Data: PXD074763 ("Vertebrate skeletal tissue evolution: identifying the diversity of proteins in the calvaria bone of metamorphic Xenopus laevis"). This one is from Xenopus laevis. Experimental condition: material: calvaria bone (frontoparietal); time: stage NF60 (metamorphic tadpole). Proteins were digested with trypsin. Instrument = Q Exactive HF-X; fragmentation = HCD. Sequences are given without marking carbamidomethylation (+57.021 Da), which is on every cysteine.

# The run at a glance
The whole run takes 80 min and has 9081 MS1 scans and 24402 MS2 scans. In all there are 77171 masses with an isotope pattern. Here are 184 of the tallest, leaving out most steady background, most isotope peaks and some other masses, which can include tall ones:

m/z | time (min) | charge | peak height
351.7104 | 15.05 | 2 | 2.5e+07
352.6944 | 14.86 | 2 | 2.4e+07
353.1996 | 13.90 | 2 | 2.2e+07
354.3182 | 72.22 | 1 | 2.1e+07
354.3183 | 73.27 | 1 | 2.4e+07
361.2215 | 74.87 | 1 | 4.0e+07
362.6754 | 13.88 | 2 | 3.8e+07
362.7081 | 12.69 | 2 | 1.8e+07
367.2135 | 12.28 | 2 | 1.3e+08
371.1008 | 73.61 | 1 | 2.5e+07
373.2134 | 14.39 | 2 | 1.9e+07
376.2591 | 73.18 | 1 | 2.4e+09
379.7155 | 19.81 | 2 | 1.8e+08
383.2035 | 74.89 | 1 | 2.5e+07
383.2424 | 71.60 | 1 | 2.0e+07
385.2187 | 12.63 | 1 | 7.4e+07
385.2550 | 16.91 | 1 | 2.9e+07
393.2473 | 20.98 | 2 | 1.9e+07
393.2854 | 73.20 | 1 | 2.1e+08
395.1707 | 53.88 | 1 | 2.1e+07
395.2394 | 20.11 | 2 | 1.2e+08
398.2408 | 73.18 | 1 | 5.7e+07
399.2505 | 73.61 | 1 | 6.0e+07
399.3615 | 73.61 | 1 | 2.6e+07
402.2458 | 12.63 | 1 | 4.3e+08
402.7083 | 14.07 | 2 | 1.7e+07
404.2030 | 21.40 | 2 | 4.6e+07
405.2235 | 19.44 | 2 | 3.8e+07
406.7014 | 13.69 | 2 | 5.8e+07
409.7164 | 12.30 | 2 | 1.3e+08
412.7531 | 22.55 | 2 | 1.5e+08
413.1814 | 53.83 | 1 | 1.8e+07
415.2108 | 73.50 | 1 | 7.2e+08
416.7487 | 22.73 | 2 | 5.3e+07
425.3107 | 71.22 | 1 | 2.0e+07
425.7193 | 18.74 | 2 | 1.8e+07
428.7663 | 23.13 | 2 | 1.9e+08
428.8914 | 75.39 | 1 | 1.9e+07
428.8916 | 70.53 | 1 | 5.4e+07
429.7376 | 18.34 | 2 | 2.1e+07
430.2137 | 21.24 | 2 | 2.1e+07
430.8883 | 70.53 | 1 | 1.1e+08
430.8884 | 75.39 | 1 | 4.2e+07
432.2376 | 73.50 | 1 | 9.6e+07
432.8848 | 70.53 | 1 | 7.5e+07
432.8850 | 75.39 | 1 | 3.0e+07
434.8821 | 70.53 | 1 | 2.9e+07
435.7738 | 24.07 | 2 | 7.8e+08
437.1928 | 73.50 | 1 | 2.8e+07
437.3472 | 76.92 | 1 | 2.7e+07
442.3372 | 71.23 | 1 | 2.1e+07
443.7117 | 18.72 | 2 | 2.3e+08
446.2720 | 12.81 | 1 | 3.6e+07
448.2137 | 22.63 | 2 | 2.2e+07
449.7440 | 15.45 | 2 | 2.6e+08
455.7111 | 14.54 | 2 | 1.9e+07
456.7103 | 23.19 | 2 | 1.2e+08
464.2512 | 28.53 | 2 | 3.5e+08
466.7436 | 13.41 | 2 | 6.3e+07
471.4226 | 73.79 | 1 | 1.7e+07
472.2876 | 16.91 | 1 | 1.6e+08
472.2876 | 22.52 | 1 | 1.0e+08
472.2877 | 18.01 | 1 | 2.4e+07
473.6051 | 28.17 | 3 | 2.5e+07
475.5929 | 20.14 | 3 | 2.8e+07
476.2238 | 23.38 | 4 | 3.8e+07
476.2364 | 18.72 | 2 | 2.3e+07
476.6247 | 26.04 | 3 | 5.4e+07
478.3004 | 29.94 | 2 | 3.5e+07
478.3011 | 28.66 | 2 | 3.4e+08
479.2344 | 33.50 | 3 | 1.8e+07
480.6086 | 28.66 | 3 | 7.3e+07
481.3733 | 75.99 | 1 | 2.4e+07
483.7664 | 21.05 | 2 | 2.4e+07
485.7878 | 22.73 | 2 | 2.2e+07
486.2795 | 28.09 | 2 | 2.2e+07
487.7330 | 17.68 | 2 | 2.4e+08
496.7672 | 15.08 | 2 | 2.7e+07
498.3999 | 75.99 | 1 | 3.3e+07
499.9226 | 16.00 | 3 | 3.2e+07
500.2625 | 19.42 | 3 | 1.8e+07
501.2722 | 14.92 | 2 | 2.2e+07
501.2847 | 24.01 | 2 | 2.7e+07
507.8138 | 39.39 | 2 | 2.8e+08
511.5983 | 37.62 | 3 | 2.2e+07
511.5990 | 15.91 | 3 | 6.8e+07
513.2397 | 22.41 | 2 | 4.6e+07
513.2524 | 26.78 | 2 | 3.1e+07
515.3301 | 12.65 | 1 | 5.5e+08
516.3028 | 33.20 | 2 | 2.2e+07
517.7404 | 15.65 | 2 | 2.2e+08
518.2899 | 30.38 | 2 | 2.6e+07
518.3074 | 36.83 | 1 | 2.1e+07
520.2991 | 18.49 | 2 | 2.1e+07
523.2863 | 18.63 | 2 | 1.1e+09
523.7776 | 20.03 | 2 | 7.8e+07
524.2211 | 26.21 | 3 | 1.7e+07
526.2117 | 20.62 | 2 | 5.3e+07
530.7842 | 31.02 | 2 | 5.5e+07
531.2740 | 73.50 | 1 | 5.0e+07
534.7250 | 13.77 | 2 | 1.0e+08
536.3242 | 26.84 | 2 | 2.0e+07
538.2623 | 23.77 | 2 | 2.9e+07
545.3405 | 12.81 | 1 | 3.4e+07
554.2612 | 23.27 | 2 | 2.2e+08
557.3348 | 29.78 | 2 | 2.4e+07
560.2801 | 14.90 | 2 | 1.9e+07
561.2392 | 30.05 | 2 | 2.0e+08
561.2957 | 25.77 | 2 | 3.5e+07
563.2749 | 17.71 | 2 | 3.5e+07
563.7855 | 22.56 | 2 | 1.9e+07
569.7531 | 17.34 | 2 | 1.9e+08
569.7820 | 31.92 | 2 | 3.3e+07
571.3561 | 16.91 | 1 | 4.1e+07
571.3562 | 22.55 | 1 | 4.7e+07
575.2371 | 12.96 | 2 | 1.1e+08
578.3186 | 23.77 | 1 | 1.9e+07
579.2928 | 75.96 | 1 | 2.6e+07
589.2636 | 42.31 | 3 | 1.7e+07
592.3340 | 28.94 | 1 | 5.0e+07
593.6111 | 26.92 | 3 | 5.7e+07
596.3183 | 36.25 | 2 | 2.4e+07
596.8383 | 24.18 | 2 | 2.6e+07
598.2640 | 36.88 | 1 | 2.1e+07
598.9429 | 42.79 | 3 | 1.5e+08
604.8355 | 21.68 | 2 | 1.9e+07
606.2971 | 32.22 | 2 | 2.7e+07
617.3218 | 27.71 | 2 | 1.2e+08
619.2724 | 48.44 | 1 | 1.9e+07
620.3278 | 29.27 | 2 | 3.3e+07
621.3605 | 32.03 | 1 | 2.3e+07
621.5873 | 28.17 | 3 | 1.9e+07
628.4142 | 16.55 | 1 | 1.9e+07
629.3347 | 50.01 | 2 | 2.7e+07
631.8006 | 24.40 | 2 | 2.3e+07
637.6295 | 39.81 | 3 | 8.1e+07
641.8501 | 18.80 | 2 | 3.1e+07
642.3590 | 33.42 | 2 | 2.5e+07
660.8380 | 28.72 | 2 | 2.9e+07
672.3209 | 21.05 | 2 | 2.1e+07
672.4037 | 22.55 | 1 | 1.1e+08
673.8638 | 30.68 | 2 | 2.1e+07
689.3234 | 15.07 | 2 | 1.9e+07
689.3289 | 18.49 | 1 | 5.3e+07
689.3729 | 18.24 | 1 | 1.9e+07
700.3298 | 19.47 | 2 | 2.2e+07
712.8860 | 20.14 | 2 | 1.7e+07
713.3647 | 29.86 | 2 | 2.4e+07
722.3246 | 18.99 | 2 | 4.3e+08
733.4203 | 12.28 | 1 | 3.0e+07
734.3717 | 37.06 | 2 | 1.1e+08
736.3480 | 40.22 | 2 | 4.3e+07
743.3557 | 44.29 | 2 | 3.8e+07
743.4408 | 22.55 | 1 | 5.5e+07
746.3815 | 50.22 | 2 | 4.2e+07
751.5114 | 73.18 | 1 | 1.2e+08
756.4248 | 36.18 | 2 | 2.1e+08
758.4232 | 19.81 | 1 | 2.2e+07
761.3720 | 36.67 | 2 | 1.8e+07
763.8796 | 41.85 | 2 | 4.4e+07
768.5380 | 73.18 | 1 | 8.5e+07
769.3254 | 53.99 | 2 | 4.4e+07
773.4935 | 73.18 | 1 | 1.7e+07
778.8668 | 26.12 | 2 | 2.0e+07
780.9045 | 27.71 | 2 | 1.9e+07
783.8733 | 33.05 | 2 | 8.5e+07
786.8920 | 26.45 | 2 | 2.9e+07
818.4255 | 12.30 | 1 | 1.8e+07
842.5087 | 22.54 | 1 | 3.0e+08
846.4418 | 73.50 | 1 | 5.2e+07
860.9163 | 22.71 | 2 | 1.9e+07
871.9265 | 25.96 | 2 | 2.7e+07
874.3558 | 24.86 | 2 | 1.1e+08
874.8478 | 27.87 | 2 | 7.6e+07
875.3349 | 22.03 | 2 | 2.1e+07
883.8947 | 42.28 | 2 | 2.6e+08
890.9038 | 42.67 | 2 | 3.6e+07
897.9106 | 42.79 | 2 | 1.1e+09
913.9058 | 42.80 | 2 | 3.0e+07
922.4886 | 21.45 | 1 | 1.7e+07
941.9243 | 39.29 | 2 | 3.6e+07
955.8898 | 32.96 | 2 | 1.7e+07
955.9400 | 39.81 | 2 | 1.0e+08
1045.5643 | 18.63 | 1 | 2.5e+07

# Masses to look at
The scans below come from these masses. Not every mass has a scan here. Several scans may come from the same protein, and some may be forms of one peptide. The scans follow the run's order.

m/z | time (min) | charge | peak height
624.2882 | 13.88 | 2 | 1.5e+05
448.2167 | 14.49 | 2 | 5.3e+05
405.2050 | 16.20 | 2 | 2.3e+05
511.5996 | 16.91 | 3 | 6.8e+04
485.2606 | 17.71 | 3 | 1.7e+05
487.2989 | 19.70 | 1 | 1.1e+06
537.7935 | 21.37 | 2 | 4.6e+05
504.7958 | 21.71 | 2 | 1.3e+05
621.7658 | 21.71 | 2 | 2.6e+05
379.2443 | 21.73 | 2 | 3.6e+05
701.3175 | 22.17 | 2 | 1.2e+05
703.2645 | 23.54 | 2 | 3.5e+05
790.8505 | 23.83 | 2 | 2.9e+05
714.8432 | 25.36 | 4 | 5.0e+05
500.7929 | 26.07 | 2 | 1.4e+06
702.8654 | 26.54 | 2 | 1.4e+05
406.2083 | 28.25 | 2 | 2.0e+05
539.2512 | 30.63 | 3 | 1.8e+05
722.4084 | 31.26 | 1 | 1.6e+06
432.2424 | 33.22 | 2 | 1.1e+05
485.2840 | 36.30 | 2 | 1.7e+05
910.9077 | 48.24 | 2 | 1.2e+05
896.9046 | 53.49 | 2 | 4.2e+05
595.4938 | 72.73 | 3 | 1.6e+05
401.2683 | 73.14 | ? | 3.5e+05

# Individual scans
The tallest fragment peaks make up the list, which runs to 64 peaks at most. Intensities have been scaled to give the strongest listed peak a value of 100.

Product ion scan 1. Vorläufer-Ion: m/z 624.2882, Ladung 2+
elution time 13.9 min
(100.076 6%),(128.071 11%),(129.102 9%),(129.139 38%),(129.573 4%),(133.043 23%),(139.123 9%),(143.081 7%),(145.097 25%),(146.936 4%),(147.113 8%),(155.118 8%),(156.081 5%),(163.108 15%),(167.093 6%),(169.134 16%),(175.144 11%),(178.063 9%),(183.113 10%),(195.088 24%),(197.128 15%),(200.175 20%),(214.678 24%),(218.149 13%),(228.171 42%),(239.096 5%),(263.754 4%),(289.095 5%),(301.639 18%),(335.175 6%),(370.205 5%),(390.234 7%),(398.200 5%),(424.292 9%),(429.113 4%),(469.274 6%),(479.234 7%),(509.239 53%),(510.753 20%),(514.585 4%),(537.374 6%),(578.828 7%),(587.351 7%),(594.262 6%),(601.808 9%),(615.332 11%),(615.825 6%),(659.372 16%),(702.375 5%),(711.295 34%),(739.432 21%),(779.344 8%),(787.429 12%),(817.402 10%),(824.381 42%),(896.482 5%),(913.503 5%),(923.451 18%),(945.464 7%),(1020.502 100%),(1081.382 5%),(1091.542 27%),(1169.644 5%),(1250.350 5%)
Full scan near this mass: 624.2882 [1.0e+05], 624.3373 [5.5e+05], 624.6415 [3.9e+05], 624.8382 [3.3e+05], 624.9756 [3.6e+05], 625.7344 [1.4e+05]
Assignment: AACQDDGAQIAK
How sure: very likely, 90%
Source protein: Hyaluronan and proteoglycan link protein 3 (hapln3.L, Q7ZX17)
Marked peaks:
129.102	y1-H2O
133.043	Imm-C(cam)
143.081	b2
147.113	y1
218.149	y2
587.351	y6
702.375	y7
817.402	y8
945.464	y9

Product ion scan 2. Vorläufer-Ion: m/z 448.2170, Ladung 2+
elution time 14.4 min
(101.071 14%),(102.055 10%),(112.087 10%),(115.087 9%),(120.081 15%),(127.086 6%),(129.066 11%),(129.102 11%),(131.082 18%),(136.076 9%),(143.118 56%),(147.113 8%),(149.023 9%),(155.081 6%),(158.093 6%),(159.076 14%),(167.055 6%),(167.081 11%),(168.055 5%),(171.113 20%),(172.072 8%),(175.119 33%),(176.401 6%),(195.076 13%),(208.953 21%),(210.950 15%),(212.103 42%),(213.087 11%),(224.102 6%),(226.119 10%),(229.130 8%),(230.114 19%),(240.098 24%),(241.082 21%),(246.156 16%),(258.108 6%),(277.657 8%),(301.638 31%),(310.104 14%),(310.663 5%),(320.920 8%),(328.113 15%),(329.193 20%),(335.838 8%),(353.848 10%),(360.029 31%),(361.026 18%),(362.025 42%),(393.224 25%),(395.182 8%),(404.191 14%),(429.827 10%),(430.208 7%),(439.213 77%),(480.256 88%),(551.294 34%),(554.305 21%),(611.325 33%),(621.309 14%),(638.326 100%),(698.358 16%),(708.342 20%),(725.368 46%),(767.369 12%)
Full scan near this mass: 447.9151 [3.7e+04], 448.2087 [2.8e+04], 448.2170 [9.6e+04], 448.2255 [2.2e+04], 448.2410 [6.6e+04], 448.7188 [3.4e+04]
Assignment: QESASFAR
How sure: near certain, 99%
Source protein: Osteocalcin (bglap, P40147)
Marked peaks:
101.071	a1
102.055	Imm-E
112.087	Imm-R-NH3
120.081	Imm-F
131.082	int SA-CO
158.093	y1-NH3
159.076	int SA
175.119	y1
229.130	y2-NH3
230.114	a2
240.098	b2-H2O
241.082	b2-NH3
246.156	y2
258.108	b2
310.663	y6-H2O²⁺
328.113	b3-NH3
393.224	y3
439.213	parent-H2O²⁺
480.256	y4
551.294	y5
638.326	y6
767.369	y7

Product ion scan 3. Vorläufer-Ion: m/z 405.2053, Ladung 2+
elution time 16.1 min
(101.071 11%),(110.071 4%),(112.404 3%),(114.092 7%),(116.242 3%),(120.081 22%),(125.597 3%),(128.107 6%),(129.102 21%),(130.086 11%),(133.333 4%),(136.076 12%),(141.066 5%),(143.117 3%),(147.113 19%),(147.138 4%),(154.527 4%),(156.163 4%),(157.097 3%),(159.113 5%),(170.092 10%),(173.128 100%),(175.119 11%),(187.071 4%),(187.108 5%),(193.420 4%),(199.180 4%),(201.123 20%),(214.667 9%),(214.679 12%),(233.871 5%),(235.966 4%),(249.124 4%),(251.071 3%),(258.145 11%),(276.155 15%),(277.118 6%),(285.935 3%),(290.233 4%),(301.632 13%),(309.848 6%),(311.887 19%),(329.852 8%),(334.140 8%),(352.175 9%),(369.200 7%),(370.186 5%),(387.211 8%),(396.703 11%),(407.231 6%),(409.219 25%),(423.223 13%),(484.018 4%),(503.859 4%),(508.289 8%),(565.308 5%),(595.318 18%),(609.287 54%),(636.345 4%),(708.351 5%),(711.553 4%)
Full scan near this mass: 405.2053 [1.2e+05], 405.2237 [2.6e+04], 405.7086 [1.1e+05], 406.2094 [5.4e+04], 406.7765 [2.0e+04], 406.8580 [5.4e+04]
Assignment: TVGEFEK
How sure: near certain, 99%
Source protein: SPARC (sparc.S, Q7ZXF8)
Marked peaks:
120.081	Imm-F
129.102	y1-H2O
130.086	y1-NH3
147.113	y1
157.097	int VG
173.128	a2
187.071	int GE
201.123	b2
249.124	int EF-CO
258.145	b3
276.155	y2
277.118	int EF
334.140	int GEF
423.223	y3
609.287	y5
708.351	y6

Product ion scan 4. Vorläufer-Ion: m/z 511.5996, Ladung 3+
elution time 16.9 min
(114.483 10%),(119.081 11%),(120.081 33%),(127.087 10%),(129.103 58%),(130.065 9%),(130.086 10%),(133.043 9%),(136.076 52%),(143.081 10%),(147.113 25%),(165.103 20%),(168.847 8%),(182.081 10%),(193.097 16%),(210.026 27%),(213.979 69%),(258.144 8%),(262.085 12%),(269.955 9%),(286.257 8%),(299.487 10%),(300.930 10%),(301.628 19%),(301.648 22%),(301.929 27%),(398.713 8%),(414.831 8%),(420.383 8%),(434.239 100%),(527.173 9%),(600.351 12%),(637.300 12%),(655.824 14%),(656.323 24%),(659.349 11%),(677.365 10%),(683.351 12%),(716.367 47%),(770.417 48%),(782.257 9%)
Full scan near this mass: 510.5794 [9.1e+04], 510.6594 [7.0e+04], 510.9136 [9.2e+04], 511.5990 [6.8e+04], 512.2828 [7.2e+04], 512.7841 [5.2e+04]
Assignment: unknown

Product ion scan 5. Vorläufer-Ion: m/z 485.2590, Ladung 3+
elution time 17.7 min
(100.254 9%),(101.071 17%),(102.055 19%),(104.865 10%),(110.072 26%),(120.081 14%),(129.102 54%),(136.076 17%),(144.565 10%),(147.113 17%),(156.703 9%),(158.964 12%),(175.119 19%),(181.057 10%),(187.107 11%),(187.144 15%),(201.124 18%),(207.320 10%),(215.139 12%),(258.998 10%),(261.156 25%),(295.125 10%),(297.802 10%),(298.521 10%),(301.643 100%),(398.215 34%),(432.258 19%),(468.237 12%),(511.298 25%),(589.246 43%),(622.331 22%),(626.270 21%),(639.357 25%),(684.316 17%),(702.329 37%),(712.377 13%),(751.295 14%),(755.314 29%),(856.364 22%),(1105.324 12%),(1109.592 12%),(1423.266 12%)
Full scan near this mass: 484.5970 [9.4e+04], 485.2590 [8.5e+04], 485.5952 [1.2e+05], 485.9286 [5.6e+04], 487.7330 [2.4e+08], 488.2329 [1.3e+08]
Assignment: TDKEDIIQLHNK
How sure: near certain, 99%
Source protein: LCCL domain-containing protein (XELAEV_18022646mg, A0A974D3H8)
Marked peaks:
101.071	Imm-Q
102.055	Imm-E
110.072	Imm-H
129.102	y1-H2O
147.113	y1
261.156	y2
295.125	b5²⁺
398.215	y3
511.298	y4
589.246	b5
622.331	y5-NH3
639.357	y5
684.316	b6-H2O
702.329	b6
1109.592	y9

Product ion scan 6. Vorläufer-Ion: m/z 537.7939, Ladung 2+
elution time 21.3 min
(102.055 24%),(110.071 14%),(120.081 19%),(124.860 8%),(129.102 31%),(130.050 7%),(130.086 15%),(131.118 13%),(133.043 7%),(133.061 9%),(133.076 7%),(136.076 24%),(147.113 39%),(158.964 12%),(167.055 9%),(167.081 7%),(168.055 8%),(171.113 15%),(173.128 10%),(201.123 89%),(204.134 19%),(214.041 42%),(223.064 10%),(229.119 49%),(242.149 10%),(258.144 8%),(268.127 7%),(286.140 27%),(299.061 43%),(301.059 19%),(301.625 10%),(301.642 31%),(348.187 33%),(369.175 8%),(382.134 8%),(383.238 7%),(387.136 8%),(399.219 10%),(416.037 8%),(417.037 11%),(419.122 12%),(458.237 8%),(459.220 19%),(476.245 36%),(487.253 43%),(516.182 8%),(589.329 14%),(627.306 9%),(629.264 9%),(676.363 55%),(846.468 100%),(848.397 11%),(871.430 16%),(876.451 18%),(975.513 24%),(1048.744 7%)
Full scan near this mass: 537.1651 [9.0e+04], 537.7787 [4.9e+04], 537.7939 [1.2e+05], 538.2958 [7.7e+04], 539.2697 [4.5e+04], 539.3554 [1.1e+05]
Assignment: VEGLSIQGSGK
How sure: near certain, 99%
Source protein: MGC84811 protein (pcolce.L, Q66IT1)
Marked peaks:
102.055	Imm-E
129.102	y1-H2O
130.086	y1-NH3
147.113	y1
171.113	int GL
201.123	a2
204.134	y2
229.119	b2
242.149	int IQ
258.144	a3
268.127	b3-H2O
286.140	b3
348.187	y4
399.219	b4
458.237	y5-H2O
459.220	y5-NH3
476.245	y5
589.329	y6
676.363	y7
846.468	y9
975.513	y10

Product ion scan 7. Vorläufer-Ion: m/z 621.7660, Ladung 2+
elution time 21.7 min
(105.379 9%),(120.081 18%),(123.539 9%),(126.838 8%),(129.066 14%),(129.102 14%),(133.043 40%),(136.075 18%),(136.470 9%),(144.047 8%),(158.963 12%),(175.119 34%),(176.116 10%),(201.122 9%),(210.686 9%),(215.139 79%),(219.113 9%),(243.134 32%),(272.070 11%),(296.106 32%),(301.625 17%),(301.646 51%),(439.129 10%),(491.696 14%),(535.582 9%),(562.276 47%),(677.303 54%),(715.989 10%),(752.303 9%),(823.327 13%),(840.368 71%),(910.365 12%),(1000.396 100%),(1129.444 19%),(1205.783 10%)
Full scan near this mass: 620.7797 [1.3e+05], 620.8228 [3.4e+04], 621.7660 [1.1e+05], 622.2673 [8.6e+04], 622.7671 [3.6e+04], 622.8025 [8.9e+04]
Assignment: LECYDCNIR
How sure: near certain, 99%
Source protein: Tfp4 (A0A3S5HJM2)
Marked peaks:
133.043	Imm-C(cam)
136.075	Imm-Y
175.119	y1
215.139	a2
243.134	b2
439.129	int CYD
491.696	y7-H2O²⁺
562.276	y4
677.303	y5
840.368	y6
1000.396	y7
1129.444	y8

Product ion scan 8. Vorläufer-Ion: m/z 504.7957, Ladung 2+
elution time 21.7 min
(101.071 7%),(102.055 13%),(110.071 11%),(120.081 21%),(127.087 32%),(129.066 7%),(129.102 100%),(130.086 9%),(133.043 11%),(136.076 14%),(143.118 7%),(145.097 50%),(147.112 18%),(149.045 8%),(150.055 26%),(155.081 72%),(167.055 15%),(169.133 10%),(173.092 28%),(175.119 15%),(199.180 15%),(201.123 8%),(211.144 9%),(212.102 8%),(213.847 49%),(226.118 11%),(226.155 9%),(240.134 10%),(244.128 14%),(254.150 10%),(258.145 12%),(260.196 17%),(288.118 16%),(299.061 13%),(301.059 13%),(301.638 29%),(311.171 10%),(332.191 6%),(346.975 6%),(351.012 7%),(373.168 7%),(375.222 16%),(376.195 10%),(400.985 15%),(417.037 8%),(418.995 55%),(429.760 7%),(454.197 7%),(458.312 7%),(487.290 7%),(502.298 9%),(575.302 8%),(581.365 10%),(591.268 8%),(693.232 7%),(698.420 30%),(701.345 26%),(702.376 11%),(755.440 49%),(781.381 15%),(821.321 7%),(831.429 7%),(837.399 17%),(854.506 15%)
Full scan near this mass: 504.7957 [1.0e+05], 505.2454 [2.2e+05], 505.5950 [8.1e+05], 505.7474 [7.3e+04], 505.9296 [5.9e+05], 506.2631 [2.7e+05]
Assignment: GPVGPVGLQGK
How sure: near certain, 98%
Source protein: Collagen, type IX, alpha 2 L homeolog precursor (col9a2.L, Q58EW9)
Marked peaks:
101.071	Imm-Q
127.087	a2
129.102	y1-H2O
130.086	y1-NH3
147.112	y1
155.081	b2
226.155	a3
254.150	b3
311.171	b4
332.191	y3
502.298	y5
698.420	y7
755.440	y8
854.506	y9

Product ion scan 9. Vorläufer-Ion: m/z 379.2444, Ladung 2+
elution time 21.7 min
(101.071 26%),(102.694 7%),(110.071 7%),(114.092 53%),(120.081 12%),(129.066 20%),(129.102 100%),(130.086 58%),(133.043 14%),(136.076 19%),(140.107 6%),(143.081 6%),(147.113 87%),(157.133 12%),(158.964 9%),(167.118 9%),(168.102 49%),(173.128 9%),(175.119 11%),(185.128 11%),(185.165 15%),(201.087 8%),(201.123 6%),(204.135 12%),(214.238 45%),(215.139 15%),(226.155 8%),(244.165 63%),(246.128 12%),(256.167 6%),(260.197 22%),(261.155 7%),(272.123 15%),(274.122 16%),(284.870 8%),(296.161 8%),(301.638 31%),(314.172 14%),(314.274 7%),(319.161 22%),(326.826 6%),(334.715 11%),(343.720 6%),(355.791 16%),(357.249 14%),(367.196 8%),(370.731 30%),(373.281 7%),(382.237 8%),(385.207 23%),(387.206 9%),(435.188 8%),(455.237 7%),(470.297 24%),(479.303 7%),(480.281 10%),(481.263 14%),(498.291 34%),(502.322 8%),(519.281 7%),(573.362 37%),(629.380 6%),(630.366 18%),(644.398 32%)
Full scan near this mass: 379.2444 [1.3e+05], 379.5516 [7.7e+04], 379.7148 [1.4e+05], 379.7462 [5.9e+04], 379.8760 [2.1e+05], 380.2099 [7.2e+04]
Assignment: AIAELIK
How sure: very likely, 90%
Marked peaks:
129.102	y1-H2O
130.086	y1-NH3
147.113	y1
157.133	a2
167.118	b2-H2O
185.128	b2
256.167	b3
260.197	y2
296.161	int IAE-H2O
314.172	int IAE
367.196	b4-H2O
370.731	parent-NH3²⁺
373.281	y3
385.207	b4
470.297	a5
480.281	b5-H2O
498.291	b5
502.322	y4
573.362	y5

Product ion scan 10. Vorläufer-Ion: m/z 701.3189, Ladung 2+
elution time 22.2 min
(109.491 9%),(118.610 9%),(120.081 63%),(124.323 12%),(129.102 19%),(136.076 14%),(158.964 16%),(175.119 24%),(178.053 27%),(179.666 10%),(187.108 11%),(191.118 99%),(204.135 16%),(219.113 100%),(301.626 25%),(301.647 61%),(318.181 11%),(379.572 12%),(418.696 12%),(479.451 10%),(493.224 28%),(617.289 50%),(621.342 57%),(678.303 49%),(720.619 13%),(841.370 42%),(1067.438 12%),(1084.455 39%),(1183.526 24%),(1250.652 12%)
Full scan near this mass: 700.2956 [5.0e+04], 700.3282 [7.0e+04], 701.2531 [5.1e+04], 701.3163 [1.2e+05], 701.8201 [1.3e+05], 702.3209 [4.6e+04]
Assignment: AFVDQYGQSSDGK
How sure: near certain, 99%
Source protein: Calbindin (calb1.L, Q9YGX9)
Marked peaks:
120.081	Imm-F
129.102	y1-H2O
136.076	Imm-Y
187.108	y2-NH3
191.118	a2
204.135	y2
219.113	b2
318.181	b3
493.224	y5
678.303	y7
841.370	y8
1067.438	y10-NH3
1084.455	y10
1183.526	y11

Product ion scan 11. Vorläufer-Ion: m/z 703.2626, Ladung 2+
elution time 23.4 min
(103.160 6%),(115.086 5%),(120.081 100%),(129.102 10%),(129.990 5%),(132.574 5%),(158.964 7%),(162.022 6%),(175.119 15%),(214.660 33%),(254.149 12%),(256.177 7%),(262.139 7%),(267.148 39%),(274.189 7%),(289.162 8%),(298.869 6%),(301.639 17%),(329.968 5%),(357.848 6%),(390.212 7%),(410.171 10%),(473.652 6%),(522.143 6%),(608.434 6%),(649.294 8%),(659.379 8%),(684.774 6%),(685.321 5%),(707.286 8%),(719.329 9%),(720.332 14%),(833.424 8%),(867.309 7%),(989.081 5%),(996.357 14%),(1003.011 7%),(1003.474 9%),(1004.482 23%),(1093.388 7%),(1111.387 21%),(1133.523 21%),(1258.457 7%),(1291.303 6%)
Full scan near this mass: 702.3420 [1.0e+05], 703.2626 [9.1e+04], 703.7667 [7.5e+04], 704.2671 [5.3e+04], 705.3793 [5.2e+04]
Assignment: FFDECDTDNDK
How sure: near certain, 99%
Source protein: SPARC (sparc.S, Q7ZXF8)
Marked peaks:
120.081	Imm-F
129.102	y1-H2O
262.139	y2
267.148	a2
410.171	b3
707.286	y6
867.309	y7
996.357	y8
1093.388	y9-H2O
1111.387	y9
1258.457	y10

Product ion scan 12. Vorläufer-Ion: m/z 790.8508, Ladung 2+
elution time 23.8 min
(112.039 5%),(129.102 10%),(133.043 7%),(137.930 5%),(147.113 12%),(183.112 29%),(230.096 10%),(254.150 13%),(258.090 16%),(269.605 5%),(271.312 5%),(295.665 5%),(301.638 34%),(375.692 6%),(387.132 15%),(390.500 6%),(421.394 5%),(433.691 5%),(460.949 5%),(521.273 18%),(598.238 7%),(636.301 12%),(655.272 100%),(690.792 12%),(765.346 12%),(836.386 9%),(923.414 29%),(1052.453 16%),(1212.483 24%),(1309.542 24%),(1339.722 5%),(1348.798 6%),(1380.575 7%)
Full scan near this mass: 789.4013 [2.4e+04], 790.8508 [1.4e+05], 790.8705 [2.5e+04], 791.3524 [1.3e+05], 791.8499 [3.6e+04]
Assignment: LSAPCESAEDTCIK
How sure: near certain, 99%
Source protein: Tfp4 (A0A3S5HJM2)
Marked peaks:
129.102	y1-H2O
133.043	Imm-C(cam)
147.113	y1
183.112	b2-H2O
230.096	int PC-CO
254.150	b3-H2O
258.090	int PC
387.132	int PCE
521.273	y4
598.238	y10-NH3²⁺
636.301	y5
655.272	y11²⁺
690.792	y12²⁺
765.346	y6
836.386	y7
923.414	y8
1052.453	y9
1212.483	y10
1309.542	y11
1380.575	y12

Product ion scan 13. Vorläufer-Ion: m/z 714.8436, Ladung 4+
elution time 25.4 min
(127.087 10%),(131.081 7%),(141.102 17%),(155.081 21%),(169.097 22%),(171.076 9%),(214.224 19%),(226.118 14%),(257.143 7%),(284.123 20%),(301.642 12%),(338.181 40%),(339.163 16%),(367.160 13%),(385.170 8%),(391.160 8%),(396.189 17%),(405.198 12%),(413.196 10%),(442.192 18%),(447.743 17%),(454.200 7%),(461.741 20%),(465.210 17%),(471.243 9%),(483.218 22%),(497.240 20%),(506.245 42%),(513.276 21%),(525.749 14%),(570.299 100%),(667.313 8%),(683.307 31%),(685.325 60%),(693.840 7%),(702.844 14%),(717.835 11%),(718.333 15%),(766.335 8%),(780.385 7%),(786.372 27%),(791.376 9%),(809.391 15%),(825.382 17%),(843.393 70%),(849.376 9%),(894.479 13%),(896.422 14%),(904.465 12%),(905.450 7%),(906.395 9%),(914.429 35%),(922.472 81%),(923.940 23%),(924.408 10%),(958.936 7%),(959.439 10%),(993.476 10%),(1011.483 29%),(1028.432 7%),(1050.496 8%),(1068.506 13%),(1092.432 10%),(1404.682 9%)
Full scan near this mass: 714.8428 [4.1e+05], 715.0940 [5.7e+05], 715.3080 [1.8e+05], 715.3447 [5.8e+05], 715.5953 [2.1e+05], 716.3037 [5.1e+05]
Assignment: unidentified

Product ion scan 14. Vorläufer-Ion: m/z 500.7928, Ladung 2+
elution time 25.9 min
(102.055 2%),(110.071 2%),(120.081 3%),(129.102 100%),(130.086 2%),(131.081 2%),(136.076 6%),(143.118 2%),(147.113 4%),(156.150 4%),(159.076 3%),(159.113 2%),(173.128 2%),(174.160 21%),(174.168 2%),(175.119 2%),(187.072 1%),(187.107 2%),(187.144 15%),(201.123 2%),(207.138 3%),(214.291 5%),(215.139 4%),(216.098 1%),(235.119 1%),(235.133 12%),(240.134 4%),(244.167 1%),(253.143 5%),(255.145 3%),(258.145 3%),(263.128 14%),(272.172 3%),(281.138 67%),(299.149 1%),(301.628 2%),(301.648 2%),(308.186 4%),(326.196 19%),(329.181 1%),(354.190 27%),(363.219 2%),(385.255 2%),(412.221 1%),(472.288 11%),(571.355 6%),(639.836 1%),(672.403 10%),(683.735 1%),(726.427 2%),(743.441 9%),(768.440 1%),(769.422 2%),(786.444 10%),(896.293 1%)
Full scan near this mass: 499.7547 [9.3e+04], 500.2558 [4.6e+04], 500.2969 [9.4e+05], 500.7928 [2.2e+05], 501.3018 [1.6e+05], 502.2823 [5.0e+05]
Assignment: TVGVTITGPR
How sure: likely, 80%
Source protein: receptor protein-tyrosine kinase (epha3.S, A0A974DFY7), if the peptide is right
Marked peaks:
173.128	a2
175.119	y1
201.123	b2
240.134	b3-H2O
255.145	y2-NH3
258.145	b3
272.172	y2
363.219	y7-H2O²⁺
743.441	y7

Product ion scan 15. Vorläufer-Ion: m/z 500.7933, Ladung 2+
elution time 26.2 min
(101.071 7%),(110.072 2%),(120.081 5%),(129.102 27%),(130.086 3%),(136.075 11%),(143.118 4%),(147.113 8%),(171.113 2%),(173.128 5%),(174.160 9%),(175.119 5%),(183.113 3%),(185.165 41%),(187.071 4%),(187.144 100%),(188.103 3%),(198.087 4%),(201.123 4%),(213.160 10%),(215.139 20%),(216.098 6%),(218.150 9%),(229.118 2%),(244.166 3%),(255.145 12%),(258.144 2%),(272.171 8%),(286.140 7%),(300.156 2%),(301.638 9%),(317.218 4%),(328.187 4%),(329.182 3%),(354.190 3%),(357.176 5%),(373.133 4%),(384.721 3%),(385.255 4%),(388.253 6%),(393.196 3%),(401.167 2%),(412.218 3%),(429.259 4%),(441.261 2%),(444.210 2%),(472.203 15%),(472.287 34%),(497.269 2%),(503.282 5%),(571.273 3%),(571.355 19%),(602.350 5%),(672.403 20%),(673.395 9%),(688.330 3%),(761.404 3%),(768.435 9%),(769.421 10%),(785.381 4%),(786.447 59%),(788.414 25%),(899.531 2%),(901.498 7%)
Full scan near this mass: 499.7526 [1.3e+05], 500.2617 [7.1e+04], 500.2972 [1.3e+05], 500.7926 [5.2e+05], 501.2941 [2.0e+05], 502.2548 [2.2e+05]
Assignment: TVGVTITGPR
How sure: very likely, 85%
Runners-up: TNLGVNIAAK [long shot, 5%]
Source protein: receptor protein-tyrosine kinase (epha3.S, A0A974DFY7)
Marked peaks, assuming the first:
173.128	a2
175.119	y1
183.113	b2-H2O
201.123	b2
255.145	y2-NH3
258.144	b3
272.171	y2
441.261	y9-H2O²⁺
899.531	y9

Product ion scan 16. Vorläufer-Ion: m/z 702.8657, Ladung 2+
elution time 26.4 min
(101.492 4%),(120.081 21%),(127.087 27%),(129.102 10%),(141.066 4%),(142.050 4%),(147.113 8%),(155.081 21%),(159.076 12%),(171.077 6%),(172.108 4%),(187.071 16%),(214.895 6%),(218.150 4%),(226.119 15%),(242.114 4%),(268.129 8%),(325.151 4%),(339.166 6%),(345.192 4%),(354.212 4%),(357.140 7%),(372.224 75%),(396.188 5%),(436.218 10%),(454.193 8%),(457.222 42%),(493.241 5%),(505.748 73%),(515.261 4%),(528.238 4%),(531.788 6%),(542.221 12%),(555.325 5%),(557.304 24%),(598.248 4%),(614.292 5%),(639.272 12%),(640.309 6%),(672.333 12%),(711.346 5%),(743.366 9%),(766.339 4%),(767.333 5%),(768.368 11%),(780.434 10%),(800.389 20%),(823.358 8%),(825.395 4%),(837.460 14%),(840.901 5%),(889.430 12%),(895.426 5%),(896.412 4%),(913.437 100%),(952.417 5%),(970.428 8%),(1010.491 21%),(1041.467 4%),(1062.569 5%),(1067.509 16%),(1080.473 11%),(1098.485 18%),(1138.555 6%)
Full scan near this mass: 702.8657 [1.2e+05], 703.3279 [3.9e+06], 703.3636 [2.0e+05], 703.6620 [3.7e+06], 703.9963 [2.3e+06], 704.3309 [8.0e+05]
Assignment: GDIGPQGPAGPP(+15.99)GLR
How sure: long shot, 35%
Source protein: VWFA domain-containing protein (col22a1.L, A0A974CQP9), if the peptide is right
Marked peaks:
268.129	b3-H2O
325.151	b4-H2O
531.788	y11²⁺
555.325	y5
780.434	y8
837.460	y9
1062.569	y11

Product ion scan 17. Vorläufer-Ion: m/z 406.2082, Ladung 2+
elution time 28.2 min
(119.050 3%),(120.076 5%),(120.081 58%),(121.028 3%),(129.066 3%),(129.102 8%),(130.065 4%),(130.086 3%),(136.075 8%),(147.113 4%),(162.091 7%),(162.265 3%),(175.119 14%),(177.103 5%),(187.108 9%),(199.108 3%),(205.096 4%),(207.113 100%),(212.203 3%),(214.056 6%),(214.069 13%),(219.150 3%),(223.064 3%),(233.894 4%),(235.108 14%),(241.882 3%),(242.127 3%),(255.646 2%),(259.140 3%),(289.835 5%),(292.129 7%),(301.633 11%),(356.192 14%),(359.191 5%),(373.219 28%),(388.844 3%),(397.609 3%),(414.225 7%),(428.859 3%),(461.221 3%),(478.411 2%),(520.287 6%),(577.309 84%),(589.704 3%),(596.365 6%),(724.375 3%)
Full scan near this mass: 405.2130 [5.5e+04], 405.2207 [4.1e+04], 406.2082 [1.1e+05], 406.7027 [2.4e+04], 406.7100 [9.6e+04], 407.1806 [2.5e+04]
Assignment: SFGFPTR
How sure: likely, 80%
Source protein: Hyaluronan and proteoglycan link protein 3 (hapln3.L, Q7ZX17), if the peptide is right
Marked peaks:
120.081	Imm-F
175.119	y1
177.103	int FG-CO
199.108	int PT
205.096	int FG
207.113	a2
235.108	b2
259.140	y2-NH3
292.129	b3
356.192	y3-NH3
373.219	y3
520.287	y4
577.309	y5
724.375	y6

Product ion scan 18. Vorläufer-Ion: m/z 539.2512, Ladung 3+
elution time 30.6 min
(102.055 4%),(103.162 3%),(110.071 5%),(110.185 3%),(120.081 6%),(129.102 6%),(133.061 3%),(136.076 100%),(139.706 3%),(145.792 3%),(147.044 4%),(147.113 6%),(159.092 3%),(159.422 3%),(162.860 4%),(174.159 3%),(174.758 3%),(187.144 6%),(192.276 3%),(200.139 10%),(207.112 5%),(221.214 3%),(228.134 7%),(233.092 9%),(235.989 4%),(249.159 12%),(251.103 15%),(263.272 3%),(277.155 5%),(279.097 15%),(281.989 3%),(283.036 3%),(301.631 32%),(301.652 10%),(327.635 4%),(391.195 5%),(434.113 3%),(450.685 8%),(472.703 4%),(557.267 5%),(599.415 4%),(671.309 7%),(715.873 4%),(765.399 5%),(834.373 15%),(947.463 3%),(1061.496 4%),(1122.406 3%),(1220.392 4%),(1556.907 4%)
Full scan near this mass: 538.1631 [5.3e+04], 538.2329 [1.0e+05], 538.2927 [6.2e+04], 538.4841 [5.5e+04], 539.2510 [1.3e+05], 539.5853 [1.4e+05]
Assignment: YDYLNIYNGHSEK
How sure: near certain, 99%
Source protein: MGC84811 protein (pcolce.L, Q66IT1)
Marked peaks:
102.055	Imm-E
110.071	Imm-H
129.102	y1-H2O
136.076	Imm-Y
147.113	y1
200.139	int LN-CO
228.134	int LN
249.159	int YL-CO
251.103	a2
277.155	int YL
279.097	b2
391.195	int YLN
557.267	y5
671.309	y6
834.373	y7
947.463	y8
1061.496	y9

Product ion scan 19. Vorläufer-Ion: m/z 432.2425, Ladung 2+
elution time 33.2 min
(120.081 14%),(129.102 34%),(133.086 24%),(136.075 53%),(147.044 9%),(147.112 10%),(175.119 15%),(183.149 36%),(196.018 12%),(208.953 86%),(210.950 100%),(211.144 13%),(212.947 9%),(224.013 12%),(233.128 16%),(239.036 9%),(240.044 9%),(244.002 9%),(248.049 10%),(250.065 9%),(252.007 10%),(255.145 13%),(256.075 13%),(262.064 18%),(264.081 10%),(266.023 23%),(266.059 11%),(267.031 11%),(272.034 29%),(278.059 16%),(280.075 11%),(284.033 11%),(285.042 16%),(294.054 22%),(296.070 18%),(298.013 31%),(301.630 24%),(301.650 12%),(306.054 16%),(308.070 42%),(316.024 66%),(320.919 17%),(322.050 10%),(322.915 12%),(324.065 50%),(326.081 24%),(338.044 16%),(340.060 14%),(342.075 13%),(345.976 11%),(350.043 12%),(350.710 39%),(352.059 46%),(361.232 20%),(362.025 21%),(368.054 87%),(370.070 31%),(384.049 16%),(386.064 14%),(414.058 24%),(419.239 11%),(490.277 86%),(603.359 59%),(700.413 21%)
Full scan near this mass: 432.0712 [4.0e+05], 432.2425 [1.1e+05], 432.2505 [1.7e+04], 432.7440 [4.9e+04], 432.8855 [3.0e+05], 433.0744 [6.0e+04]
Assignment: YPIAFPR
How sure: near certain, 98%
Source protein: Hyaluronan and proteoglycan link protein 3 (hapln3.L, Q7ZX17)
Marked peaks:
120.081	Imm-F
136.075	Imm-Y
175.119	y1
233.128	a2
255.145	y2-NH3
350.710	y6²⁺
419.239	y3
490.277	y4
603.359	y5
700.413	y6

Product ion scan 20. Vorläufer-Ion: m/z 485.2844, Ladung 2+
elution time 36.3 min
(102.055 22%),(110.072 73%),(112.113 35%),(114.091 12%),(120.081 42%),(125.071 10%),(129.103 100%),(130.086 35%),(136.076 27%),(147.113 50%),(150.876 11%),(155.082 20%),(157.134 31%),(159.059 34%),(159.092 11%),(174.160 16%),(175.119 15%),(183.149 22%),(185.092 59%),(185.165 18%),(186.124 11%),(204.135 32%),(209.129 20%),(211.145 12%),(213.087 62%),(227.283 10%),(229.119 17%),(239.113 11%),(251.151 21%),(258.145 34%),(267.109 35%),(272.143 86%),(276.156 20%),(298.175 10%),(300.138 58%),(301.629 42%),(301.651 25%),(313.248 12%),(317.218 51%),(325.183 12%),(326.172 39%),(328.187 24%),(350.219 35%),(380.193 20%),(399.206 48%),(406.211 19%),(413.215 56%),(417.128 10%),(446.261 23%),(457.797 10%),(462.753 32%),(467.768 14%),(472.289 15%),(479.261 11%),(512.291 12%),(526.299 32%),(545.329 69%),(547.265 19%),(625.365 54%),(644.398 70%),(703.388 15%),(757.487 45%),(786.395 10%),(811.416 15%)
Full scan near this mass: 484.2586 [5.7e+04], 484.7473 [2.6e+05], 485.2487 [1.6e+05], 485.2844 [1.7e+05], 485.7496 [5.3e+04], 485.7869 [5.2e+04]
Assignment: DPLVVELGK
How sure: near certain, 99%
Source protein: peptidylprolyl isomerase (fkbp11.L, A0A1L8HHT0)
Marked peaks:
102.055	Imm-E
129.103	y1-H2O
130.086	y1-NH3
147.113	y1
185.092	a2
186.124	y2-H2O
204.135	y2
213.087	b2
298.175	a3
317.218	y3
326.172	b3
328.187	int VVE
446.261	y4
545.329	y5
644.398	y6
757.487	y7

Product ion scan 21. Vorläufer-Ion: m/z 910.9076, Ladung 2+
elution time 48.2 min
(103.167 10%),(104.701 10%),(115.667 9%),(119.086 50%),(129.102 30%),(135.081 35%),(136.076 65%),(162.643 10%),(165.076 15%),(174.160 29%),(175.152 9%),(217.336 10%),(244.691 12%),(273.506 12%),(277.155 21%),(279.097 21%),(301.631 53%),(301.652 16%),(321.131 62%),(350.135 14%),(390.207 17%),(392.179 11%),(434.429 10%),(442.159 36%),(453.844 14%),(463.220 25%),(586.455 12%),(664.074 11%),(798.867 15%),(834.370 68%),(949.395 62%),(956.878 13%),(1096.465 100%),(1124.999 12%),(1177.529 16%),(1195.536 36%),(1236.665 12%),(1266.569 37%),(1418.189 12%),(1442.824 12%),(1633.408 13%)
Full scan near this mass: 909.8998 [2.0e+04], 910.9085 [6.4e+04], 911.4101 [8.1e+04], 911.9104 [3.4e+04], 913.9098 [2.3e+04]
Assignment: YDYLAVFN(+0.98)GGQSDNTR
How sure: near certain, 99%
Source protein: MGC84811 protein (pcolce.L, Q66IT1)
Marked peaks:
136.076	Imm-Y
277.155	int YL
279.097	b2
390.207	y3
392.179	int DYL
442.159	b3
463.220	int DYLA
834.370	y8
949.395	y9
1096.465	y10
1177.529	y11-H2O
1195.536	y11
1266.569	y12

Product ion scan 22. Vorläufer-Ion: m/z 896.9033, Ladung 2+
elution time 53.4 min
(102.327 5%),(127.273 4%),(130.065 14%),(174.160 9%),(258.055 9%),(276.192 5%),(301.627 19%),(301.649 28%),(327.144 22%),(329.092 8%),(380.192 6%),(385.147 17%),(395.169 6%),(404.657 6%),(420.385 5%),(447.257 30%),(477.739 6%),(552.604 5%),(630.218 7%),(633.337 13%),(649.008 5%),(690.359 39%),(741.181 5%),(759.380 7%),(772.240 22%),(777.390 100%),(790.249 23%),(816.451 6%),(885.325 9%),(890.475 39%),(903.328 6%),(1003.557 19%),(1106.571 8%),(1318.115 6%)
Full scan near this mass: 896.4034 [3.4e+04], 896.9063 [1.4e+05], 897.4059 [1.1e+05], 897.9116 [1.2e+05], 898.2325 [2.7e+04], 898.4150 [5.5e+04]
Assignment: none found

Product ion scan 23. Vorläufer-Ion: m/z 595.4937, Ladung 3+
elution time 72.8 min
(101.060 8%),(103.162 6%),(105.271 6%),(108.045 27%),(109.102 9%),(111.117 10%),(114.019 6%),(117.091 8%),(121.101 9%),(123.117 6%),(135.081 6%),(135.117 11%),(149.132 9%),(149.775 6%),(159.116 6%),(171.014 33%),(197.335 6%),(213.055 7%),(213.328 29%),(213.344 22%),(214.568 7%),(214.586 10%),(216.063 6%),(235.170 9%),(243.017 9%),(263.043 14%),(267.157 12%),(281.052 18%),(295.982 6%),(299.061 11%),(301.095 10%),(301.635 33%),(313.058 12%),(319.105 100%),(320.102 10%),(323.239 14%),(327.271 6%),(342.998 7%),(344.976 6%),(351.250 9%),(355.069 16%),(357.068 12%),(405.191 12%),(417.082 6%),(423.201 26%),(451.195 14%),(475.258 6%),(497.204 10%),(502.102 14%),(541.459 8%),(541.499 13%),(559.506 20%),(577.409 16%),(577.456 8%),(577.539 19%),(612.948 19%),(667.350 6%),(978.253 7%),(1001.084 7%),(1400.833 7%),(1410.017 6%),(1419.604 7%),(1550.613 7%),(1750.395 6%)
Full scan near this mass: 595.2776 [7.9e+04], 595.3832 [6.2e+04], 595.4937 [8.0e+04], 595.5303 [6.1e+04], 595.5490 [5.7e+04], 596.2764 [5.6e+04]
Assignment: unknown

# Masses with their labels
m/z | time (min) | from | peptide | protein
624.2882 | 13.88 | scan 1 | AACQDDGAQIAK | hapln3.L
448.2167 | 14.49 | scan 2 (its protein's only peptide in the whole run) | QESASFAR | bglap (rests on one peptide)
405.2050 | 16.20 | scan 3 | TVGEFEK | sparc.S
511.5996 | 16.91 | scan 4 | unassigned | -
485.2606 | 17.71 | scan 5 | TDKEDIIQLHNK | LCCL domain-containing protein (A0A974D3H8)
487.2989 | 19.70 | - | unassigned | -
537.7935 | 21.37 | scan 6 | VEGLSIQGSGK | pcolce.L
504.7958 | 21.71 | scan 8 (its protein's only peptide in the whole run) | GPVGPVGLQGK | col9a2.L (rests on one peptide)
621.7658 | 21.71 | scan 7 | LECYDCNIR | Tfp4 (A0A3S5HJM2)
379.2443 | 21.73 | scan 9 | AIAELIK | -
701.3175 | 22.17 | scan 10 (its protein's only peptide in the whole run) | AFVDQYGQSSDGK | calb1.L (rests on one peptide)
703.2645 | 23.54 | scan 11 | FFDECDTDNDK | sparc.S
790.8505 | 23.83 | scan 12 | LSAPCESAEDTCIK | Tfp4 (A0A3S5HJM2)
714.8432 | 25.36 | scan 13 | unassigned | -
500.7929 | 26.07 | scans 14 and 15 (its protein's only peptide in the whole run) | TVGVTITGPR | epha3.S (rests on one peptide)
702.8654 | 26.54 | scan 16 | GDIGPQGPAGPP(+15.99)GLR (only a guess) | col22a1.L, if the peptide is right
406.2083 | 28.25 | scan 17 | SFGFPTR (uncertain) | hapln3.L, if the peptide is right
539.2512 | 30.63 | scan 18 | YDYLNIYNGHSEK | pcolce.L
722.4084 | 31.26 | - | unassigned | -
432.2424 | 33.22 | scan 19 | YPIAFPR | hapln3.L
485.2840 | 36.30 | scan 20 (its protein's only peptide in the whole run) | DPLVVELGK | fkbp11.L (rests on one peptide)
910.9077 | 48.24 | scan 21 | YDYLAVFN(+0.98)GGQSDNTR | pcolce.L
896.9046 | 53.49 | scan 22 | unassigned | -
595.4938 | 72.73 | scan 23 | unassigned | -
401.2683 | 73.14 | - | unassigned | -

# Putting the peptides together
- Scans 1 and 19: 2 peptides of Hyaluronan and proteoglycan link protein 3 (hapln3.L, Q7ZX17). These scans cover residues 284-295 and 323-329 of its 359 residues. Scan 17 may belong here too.
- Scans 3 and 11: 2 peptides of SPARC (sparc.S, Q7ZXF8). These scans cover residues 101-107 and 266-276 of its 300 residues.
- Scans 6, 18 and 21: 3 peptides of MGC84811 protein (pcolce.L, Q66IT1). These scans cover residues 88-100, 211-226 and 409-419 of its 480 residues.
- Scans 7 and 12: 2 peptides of Tfp4 (A0A3S5HJM2). These scans cover residues 25-33 and 39-52 of its 112 residues.